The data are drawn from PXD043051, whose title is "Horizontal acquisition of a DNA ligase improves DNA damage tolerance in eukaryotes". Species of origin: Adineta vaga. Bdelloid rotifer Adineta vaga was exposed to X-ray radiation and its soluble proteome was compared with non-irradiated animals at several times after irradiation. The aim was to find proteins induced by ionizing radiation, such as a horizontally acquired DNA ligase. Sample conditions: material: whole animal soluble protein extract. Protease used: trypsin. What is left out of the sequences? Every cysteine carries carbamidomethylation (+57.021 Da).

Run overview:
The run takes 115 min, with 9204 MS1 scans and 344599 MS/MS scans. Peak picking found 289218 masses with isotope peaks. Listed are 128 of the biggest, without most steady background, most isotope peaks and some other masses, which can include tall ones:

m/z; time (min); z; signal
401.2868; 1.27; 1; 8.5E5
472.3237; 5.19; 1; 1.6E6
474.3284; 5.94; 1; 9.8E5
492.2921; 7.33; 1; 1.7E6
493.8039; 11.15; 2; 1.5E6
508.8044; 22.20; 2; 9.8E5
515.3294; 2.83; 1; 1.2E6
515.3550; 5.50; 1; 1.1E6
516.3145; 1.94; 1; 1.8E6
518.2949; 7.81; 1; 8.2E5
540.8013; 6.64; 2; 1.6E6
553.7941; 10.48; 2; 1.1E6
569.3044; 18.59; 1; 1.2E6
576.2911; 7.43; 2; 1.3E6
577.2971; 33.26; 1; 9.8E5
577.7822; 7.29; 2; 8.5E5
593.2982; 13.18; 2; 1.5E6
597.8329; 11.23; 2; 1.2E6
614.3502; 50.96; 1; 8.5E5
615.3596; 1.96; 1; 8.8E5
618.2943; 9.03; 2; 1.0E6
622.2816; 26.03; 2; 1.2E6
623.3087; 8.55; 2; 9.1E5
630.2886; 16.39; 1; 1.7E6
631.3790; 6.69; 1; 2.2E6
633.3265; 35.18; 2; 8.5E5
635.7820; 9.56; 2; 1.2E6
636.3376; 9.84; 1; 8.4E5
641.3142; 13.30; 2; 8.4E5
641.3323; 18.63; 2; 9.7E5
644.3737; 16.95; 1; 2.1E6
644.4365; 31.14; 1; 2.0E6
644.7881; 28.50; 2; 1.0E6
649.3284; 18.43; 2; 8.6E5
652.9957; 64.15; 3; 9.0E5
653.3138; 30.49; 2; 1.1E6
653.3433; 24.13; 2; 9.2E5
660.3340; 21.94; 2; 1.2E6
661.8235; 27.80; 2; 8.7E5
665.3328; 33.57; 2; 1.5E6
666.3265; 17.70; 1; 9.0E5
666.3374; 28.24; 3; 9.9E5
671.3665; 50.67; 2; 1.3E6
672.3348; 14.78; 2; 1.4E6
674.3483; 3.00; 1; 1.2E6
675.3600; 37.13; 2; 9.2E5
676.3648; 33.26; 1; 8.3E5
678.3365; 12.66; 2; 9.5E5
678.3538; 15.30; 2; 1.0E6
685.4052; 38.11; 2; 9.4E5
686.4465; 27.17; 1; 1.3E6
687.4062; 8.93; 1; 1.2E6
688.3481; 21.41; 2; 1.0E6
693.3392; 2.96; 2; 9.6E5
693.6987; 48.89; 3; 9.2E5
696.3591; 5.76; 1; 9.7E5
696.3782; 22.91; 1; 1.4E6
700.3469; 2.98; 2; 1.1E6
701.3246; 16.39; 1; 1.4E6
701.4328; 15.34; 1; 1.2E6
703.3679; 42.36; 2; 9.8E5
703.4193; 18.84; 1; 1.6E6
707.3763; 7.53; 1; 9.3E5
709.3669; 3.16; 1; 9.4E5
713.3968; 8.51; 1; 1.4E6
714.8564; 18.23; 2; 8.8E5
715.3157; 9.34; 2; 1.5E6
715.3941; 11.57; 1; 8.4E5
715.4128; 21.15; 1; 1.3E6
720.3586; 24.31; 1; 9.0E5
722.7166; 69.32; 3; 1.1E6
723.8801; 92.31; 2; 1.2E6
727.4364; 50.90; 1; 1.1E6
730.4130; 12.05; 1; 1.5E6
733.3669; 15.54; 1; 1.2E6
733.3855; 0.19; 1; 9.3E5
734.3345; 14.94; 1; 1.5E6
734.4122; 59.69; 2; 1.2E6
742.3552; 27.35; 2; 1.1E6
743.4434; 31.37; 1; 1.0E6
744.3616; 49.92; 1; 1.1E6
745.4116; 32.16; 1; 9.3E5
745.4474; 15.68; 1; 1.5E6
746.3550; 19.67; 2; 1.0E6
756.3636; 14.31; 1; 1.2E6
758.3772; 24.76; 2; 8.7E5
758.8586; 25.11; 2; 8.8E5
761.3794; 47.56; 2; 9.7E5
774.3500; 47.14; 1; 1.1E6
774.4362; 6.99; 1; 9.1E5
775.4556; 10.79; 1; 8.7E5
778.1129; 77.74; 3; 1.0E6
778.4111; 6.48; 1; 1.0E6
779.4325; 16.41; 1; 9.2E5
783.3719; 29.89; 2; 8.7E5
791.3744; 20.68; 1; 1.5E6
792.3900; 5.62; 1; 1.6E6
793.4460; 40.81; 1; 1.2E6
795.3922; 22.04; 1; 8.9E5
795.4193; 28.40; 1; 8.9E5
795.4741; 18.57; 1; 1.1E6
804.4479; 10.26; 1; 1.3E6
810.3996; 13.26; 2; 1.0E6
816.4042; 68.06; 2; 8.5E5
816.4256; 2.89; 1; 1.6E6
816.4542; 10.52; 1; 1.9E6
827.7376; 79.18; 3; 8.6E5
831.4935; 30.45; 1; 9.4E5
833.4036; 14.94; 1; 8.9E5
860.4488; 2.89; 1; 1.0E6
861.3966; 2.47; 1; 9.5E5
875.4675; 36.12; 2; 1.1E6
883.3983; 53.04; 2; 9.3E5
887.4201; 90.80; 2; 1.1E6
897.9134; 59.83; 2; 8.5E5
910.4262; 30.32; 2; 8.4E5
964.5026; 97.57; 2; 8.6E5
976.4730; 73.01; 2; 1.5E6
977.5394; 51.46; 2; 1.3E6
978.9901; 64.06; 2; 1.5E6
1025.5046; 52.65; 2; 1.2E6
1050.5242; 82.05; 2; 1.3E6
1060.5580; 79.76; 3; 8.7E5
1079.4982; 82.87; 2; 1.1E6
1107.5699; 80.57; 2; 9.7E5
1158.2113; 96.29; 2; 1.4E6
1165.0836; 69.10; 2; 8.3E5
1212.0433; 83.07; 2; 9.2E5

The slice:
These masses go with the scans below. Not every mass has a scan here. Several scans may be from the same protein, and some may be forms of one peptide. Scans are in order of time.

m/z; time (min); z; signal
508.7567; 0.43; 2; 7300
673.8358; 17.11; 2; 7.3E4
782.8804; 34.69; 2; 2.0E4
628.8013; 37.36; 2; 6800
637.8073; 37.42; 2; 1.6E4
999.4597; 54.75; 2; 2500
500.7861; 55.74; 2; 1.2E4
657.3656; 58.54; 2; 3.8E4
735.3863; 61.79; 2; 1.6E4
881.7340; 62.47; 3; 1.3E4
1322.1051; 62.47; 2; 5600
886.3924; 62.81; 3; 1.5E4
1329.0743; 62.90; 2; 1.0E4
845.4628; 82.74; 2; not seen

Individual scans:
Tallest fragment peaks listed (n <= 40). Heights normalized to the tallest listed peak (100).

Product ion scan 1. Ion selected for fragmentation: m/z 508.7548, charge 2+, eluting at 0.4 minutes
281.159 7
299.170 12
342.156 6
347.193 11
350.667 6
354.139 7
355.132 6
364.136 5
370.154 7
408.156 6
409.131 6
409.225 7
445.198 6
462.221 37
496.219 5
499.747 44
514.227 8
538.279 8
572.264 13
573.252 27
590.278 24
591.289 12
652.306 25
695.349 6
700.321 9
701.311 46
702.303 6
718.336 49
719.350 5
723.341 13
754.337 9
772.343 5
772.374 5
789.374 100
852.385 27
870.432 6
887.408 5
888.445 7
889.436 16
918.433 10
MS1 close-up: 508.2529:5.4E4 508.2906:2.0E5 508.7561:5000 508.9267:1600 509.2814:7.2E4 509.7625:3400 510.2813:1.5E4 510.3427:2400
Top hit: QVAQQDAEK
Conf.: firm
From: Prohibitin (EDS130_LOCUS8437, A0A815L4G8, Adineta ricciae)
Labelled peaks: 347.19 (y3); 462.22 (y4); 590.28 (y5); 718.34 (y6); 789.37 (y7); 888.45 (y8); 299.17 (b3); 445.20 (y4-NH3); 572.26 (y5-H2O); 573.25 (y5-NH3); 700.32 (y6-H2O); 701.31 (y6-NH3); 350.67 (y6-H2O^2); 772.34 (y7-NH3); 870.43 (y8-H2O); 281.16 (b3-H2O); 409.23 (b4-H2O); 652.31 (b6-H2O); 723.34 (b7-H2O); 852.39 (b8-H2O); 499.75 (p-H2O^2)

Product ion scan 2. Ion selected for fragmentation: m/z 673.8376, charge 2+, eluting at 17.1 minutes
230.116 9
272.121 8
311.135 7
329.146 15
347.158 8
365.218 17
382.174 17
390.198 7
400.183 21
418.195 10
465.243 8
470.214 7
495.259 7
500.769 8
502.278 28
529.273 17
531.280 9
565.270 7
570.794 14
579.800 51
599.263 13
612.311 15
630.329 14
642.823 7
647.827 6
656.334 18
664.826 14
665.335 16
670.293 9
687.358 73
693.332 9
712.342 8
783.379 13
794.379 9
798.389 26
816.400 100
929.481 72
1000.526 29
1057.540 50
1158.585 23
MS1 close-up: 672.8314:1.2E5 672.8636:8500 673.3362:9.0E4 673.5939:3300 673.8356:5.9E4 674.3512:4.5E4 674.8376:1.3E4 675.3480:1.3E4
Top hit: STTGALEGQHFAK
Conf.: firm
From: Cathepsin L (XAT740_LOCUS45166, A0A815YZB4, Adineta ricciae)
Labelled peaks: 365.22 (y3); 502.28 (y4); 630.33 (y5); 687.36 (y6); 816.40 (y7); 929.48 (y8); 465.24 (y8^2); 1000.53 (y9); 500.77 (y9^2); 1057.54 (y10); 529.27 (y10^2); 1158.59 (y11); 579.80 (y11^2); 347.16 (b4); 418.20 (b5); 531.28 (b6); 565.27 (b11^2); 798.39 (y7-H2O); 570.79 (y11-H2O^2); 272.12 (b3-H2O); 329.15 (b4-H2O); 400.18 (b5-H2O); 390.20 (a5); 664.83 (p-H2O^2); 665.34 (p-NH3^2); 230.12 (int(TGA)); 470.21 (int(GQHF))

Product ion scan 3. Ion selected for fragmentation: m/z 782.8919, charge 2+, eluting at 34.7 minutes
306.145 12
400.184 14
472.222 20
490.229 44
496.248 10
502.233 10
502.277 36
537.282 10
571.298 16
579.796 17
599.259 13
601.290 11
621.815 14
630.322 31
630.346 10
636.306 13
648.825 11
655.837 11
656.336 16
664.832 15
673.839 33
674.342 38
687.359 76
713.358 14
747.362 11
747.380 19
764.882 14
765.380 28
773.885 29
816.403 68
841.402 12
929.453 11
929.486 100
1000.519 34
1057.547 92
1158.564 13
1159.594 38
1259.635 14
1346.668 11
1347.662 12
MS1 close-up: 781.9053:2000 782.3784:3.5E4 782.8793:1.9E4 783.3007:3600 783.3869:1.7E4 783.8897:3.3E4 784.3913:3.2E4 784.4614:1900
Relative to scan 2, the neutral mass is about 218.11 Da heavier. The peaks in common include scan 2's y4, y6, y7, y8, y9, y10 and y11^2. Moved by the same mass: that scan's b5 to 636.31 (b7 here).
Top hit: AFSTTGALEGQHFAK
Conf.: firm
From: Cathepsin L (XAT740_LOCUS45166, A0A815YZB4, Adineta ricciae)
Labelled peaks: 502.28 (y4); 630.35 (y5); 687.36 (y6); 816.40 (y7); 929.49 (y8); 1000.52 (y9); 1057.55 (y10); 579.80 (y11^2); 1259.64 (y12); 630.32 (y12^2); 1346.67 (y13); 673.84 (y13^2); 747.38 (y14^2); 306.15 (b3); 636.31 (b7); 400.18 (y7-NH3^2); 621.82 (y12-NH3^2); 664.83 (y13-H2O^2); 490.23 (b5-H2O); 773.89 (p-H2O^2); 674.34 (y13^2 13C); 1347.66 (y13 13C)

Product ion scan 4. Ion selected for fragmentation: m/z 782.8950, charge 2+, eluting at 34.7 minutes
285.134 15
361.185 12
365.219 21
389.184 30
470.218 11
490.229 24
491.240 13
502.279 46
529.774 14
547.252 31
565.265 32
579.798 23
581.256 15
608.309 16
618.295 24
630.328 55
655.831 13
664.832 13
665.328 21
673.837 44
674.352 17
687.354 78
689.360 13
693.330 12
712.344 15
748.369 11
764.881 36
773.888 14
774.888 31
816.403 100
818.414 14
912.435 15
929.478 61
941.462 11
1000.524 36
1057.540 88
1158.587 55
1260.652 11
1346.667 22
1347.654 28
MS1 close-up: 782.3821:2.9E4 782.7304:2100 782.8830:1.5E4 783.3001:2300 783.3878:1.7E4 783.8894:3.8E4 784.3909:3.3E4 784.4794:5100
Same precursor as scan 3 and at about the same time. Shared peaks include scan 3's y6, y7, y8, y9, y10, y11^2, y13 and y13^2.
Top hit: AFSTTGALEGQHFAK
Conf.: firm
From: Cathepsin L (XAT740_LOCUS45166, A0A815YZB4, Adineta ricciae)
Labelled peaks: 365.22 (y3); 502.28 (y4); 630.33 (y5); 687.35 (y6); 816.40 (y7); 929.48 (y8); 1000.52 (y9); 1057.54 (y10); 1158.59 (y11); 579.80 (y11^2); 1346.67 (y13); 673.84 (y13^2); 565.27 (b6); 1347.65 (b13); 664.83 (y13-H2O^2); 665.33 (y13-NH3^2); 389.18 (b4-H2O); 490.23 (b5-H2O); 547.25 (b6-H2O); 618.30 (b7-H2O); 773.89 (p-H2O^2); 285.13 (int(HF))

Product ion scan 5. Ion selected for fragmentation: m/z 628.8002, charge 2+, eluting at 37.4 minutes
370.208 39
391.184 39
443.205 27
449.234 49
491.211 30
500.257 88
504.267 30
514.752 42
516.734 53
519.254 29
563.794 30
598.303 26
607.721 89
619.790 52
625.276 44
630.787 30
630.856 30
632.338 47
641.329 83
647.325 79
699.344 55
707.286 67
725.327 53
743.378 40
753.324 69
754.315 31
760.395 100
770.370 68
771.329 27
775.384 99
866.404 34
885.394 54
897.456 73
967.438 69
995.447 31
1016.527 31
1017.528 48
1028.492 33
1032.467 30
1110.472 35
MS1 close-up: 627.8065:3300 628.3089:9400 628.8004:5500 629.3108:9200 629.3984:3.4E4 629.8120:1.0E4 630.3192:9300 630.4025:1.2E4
Top hit: (-18.01)-ELFDEHIEDK
Conf.: speculative
From: Thioredoxin-like fold domain-containing protein (EDS130_LOCUS9303, A0A815A3J7, Adineta ricciae), if the peptide is right
Labelled peaks: 391.18 (y3); 504.27 (y4); 641.33 (y5); 770.37 (y6); 885.39 (y7); 443.21 (y7^2); 1032.47 (y8); 516.73 (y8^2); 753.32 (b6); 866.40 (b7); 995.45 (b8); 1110.47 (b9); 725.33 (a6); 619.79 (p-H2O^2)

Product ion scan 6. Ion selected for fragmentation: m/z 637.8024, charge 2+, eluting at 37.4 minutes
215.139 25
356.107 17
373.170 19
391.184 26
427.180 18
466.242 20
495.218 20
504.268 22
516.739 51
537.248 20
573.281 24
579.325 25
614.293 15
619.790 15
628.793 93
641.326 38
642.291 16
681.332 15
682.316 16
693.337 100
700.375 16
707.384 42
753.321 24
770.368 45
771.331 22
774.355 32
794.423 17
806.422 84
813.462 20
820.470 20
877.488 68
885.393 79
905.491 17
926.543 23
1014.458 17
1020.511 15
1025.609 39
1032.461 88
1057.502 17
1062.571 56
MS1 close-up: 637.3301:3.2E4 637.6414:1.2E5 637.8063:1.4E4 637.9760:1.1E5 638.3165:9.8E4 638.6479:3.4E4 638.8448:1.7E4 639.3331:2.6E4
Top hit: ELFDEHIEDK
Conf.: firm
From: Thioredoxin-like fold domain-containing protein (EDS130_LOCUS9303, A0A815A3J7, Adineta ricciae)
Labelled peaks: 391.18 (y3); 504.27 (y4); 641.33 (y5); 770.37 (y6); 885.39 (y7); 1032.46 (y8); 516.74 (y8^2); 573.28 (y9^2); 771.33 (b6); 373.17 (y3-H2O); 1014.46 (y8-H2O); 753.32 (b6-H2O); 215.14 (a2); 628.79 (p-H2O^2); 495.22 (int(DEHI))

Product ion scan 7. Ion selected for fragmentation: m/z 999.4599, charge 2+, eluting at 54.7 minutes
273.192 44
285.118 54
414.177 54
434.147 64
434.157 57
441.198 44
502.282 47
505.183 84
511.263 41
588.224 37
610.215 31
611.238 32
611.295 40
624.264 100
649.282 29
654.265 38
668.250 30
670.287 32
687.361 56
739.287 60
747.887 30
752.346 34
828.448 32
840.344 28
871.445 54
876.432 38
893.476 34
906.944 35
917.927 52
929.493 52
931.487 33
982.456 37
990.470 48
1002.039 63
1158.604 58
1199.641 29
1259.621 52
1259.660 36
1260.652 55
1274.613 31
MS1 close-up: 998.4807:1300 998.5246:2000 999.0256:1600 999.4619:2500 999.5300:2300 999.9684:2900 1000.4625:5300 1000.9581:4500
Against scan 4, this peptide measures about 433.13 Da heavier. Shared peaks include scan 4's y4, y6, y8 and y11.
Top hit: SCWAFSTTGALEGQHFAK
Conf.: fair
From: Cathepsin L (XAT740_LOCUS45166, A0A815YZB4, Adineta ricciae), if the peptide is right
Labelled peaks: 502.28 (y4); 687.36 (y6); 929.49 (y8); 1158.60 (y11); 1259.62 (y12); 434.15 (b3); 505.18 (b4); 739.29 (b6); 840.34 (b7); 990.47 (p-H2O^2)

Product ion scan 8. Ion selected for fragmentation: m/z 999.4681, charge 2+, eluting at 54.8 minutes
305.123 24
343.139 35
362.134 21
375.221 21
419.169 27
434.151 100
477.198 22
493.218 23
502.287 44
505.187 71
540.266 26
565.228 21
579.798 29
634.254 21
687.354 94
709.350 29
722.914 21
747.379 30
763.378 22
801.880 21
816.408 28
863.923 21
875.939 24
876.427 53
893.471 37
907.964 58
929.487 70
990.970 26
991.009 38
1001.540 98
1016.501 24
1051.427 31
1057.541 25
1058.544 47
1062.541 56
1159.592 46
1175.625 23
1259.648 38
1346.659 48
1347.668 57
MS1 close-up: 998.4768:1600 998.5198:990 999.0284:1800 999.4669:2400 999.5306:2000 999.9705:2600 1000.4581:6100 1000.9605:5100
Compared with scan 4, this peptide measures about 433.15 Da heavier. Recurring here: that scan's y6, y7, y8, y10, y11^2 and y13.
Top hit: SCWAFSTTGALEGQHFAK
Conf.: firm
From: Cathepsin L (XAT740_LOCUS45166, A0A815YZB4, Adineta ricciae)
Labelled peaks: 687.35 (y6); 816.41 (y7); 929.49 (y8); 1057.54 (y10); 579.80 (y11^2); 1259.65 (y12); 1346.66 (y13); 747.38 (y14^2); 875.94 (y16^2); 434.15 (b3); 505.19 (b4); 634.25 (b5-H2O); 1051.43 (b10-H2O); 565.23 (int(CWAF)); 1347.67 (y13 13C)

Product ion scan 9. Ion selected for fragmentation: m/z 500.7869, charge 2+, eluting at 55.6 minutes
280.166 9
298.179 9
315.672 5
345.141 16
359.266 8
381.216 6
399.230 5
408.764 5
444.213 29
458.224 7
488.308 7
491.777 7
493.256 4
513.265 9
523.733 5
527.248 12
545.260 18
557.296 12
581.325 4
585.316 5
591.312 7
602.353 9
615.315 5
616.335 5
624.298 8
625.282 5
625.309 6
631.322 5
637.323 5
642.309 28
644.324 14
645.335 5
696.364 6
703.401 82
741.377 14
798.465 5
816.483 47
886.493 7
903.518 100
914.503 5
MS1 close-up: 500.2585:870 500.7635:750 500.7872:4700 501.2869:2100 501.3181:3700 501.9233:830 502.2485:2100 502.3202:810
Top hit: PSITNEVLK
Conf.: firm
From: Prohibitin (EDS130_LOCUS8437, A0A815L4G8, Adineta ricciae)
Labelled peaks: 359.27 (y3); 488.31 (y4); 602.35 (y5); 703.40 (y6); 816.48 (y7); 903.52 (y8); 298.18 (b3); 399.23 (b4); 513.27 (b5); 642.31 (b6); 741.38 (b7); 585.32 (y5-NH3); 798.47 (y7-H2O); 886.49 (y8-NH3); 280.17 (b3-H2O); 381.22 (b4-H2O); 624.30 (b6-H2O); 625.28 (b6-NH3); 491.78 (p-H2O^2); 345.14 (int(TNE)); 444.21 (int(TNEV)); 458.22 (int(ITNE))

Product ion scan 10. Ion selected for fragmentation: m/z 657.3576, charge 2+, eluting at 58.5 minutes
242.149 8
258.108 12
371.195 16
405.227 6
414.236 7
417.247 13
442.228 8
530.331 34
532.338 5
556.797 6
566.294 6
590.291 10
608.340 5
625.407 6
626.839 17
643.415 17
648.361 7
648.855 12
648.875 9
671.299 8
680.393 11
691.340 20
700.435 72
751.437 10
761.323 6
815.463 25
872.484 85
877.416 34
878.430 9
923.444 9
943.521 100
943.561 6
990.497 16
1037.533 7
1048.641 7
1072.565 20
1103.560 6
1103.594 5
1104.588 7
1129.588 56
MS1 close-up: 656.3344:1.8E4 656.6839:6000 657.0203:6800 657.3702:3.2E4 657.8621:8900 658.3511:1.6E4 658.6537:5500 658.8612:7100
Top hit: ALGEAGDGLIELR
Conf.: firm
From: Prohibitin (EDS130_LOCUS8437, A0A815L4G8, Adineta ricciae)
Labelled peaks: 417.25 (y3); 530.33 (y4); 643.42 (y5); 700.44 (y6); 815.46 (y7); 872.48 (y8); 943.52 (y9); 1072.57 (y10); 1129.59 (y11); 242.15 (b3); 371.20 (b4); 442.23 (b5); 671.30 (b8); 625.41 (y5-H2O); 414.24 (a5); 258.11 (int(GEA))

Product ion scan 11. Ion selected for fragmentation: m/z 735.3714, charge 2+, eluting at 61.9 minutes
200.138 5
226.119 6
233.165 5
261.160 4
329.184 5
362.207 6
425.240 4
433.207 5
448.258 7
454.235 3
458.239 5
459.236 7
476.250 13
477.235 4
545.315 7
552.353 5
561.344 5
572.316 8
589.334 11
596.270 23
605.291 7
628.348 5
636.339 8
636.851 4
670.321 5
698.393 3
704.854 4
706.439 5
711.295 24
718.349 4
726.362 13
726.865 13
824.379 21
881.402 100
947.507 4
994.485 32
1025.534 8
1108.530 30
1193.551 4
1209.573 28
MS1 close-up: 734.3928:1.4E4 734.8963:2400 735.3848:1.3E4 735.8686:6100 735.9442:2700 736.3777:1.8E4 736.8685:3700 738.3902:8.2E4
Top hit: IFTNLGLDYEER
Conf.: firm
From: Prohibitin (EDS130_LOCUS8437, A0A815L4G8, Adineta ricciae)
Labelled peaks: 433.21 (y3); 596.27 (y4); 711.30 (y5); 824.38 (y6); 881.40 (y7); 994.49 (y8); 1108.53 (y9); 1209.57 (y10); 605.29 (y10^2); 261.16 (b2); 362.21 (b3); 476.25 (b4); 589.33 (b5); 458.24 (b4-H2O); 628.35 (b6-H2O); 233.17 (a2); 448.26 (a4); 726.36 (p-H2O^2); 329.18 (int(TNL)); 726.87 (p-H2O^2 13C)

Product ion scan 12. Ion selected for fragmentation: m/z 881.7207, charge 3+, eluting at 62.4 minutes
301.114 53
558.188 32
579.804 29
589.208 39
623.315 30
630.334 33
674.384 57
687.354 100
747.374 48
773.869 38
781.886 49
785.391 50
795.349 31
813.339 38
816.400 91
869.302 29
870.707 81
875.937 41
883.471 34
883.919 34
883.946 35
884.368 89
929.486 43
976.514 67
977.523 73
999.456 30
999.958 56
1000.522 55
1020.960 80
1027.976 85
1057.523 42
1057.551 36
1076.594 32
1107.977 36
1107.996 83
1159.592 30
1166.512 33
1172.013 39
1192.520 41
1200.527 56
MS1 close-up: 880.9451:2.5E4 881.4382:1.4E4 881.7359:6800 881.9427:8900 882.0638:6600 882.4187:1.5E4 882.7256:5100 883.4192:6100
Against scan 8, this peptide measures about 645.22 Da heavier. Recurring here: scan 8's y6, y7, y8, y10, y11^2, y14^2 and y16^2.
Top hit: DQGQCGSCWAFSTTGALEGQHFAK
Conf.: firm
From: Cathepsin L (XAT740_LOCUS45166, A0A815YZB4, Adineta ricciae)
Labelled peaks: 630.33 (y5); 687.35 (y6); 816.40 (y7); 929.49 (y8); 1000.52 (y9); 1057.55 (y10); 579.80 (y11^2); 747.37 (y14^2); 875.94 (y16^2); 999.46 (y18^2); 1027.98 (y19^2); 1108.00 (y20^2); 1172.01 (y21^2); 1200.53 (y22^2); 301.11 (b3); 589.21 (b5); 999.96 (y18^2 13C)

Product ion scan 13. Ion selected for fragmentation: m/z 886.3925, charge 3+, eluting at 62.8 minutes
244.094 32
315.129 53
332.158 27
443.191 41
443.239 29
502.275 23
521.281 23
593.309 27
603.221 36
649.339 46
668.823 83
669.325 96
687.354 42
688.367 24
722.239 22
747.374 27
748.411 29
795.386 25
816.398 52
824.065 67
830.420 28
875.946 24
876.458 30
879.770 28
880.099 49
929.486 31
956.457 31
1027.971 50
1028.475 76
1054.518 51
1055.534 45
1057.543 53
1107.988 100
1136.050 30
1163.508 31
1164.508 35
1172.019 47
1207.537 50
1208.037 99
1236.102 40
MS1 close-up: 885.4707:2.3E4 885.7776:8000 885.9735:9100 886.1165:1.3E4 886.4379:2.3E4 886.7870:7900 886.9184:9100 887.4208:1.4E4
Top hit: unidentified

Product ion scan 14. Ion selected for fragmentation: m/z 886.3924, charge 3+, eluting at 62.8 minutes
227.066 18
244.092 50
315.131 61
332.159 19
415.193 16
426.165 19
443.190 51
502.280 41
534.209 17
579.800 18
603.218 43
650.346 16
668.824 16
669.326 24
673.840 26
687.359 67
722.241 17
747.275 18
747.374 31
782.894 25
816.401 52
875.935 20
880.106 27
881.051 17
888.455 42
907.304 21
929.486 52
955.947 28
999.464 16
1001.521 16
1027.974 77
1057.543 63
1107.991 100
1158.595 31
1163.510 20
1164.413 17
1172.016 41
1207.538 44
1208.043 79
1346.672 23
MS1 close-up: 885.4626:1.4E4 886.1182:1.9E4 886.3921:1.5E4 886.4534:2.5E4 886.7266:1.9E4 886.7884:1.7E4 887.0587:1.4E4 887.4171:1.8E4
Top hit: not identified

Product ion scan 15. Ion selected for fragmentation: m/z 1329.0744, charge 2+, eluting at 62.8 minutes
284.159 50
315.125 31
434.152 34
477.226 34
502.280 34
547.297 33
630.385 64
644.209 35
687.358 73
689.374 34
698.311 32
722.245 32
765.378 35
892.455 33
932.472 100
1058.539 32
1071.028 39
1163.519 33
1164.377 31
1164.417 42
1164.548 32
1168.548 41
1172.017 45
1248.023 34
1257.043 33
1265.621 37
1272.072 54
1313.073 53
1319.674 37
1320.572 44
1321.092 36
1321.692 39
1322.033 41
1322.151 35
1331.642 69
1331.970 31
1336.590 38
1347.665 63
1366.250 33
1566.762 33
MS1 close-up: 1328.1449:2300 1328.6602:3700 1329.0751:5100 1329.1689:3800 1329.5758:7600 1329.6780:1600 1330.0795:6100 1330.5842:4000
Top hit: none found

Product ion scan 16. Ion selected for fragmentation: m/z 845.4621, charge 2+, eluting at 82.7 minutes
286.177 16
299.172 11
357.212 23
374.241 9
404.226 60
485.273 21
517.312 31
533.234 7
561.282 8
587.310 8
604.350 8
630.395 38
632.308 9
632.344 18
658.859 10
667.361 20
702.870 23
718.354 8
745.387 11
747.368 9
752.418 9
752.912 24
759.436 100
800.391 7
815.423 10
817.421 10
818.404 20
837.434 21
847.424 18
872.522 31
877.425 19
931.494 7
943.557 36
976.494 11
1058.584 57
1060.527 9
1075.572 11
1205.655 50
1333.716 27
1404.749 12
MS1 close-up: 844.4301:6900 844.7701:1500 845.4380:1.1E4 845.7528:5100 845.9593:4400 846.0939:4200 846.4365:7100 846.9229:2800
Top hit: SVVAQFDAIELITQR
Conf.: firm
From: Prohibitin (EDS130_LOCUS8437, A0A815L4G8, Adineta ricciae)
Labelled peaks: 404.23 (y3); 517.31 (y4); 630.40 (y5); 759.44 (y6); 872.52 (y7); 943.56 (y8); 1058.58 (y9); 1205.66 (y10); 1333.72 (y11); 667.36 (y11^2); 1404.75 (y12); 702.87 (y12^2); 752.42 (y13^2); 286.18 (b3); 357.21 (b4); 485.27 (b5); 632.34 (b6); 747.37 (b7); 818.40 (b8); 931.49 (b9); 1060.53 (b10); 800.39 (b8-H2O); 604.35 (a6); 299.17 (int(VAQ))

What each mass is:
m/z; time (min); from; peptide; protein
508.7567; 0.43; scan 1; QVAQQDAEK; Prohibitin (A0A815L4G8)
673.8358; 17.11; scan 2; STTGALEGQHFAK; Cathepsin L (A0A815YZB4)
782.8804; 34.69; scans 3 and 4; AFSTTGALEGQHFAK; Cathepsin L (A0A815YZB4)
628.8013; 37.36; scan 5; (-18.01)-ELFDEHIEDK (only a guess); Thioredoxin-like fold domain-containing protein (A0A815A3J7), if the peptide is right
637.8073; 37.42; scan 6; ELFDEHIEDK; Thioredoxin-like fold domain-containing protein (A0A815A3J7)
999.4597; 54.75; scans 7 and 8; SCWAFSTTGALEGQHFAK; Cathepsin L (A0A815YZB4)
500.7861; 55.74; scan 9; PSITNEVLK; Prohibitin (A0A815L4G8)
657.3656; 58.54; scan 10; ALGEAGDGLIELR; Prohibitin (A0A815L4G8)
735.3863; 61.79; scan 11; IFTNLGLDYEER; Prohibitin (A0A815L4G8)
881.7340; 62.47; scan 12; DQGQCGSCWAFSTTGALEGQHFAK; Cathepsin L (A0A815YZB4)
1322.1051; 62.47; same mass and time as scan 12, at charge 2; DQGQCGSCWAFSTTGALEGQHFAK; Cathepsin L (A0A815YZB4)
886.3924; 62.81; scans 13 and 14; unassigned; -
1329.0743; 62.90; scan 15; unassigned; -
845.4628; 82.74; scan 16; SVVAQFDAIELITQR; Prohibitin (A0A815L4G8)

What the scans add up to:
- Scans 1, 9, 10, 11 and 16: 5 peptides of Prohibitin (EDS130_LOCUS8437, A0A815L4G8, Adineta ricciae). These scans cover residues 107-118, 121-144, 188-196 and 228-240 of its 276 residues.
- Scans 2, 3, 4, 8 and 12: 4 peptides of Cathepsin L (XAT740_LOCUS45166, A0A815YZB4, Adineta ricciae). These scans cover residues 107-130 of its 256 residues. Scan 7 may belong here too.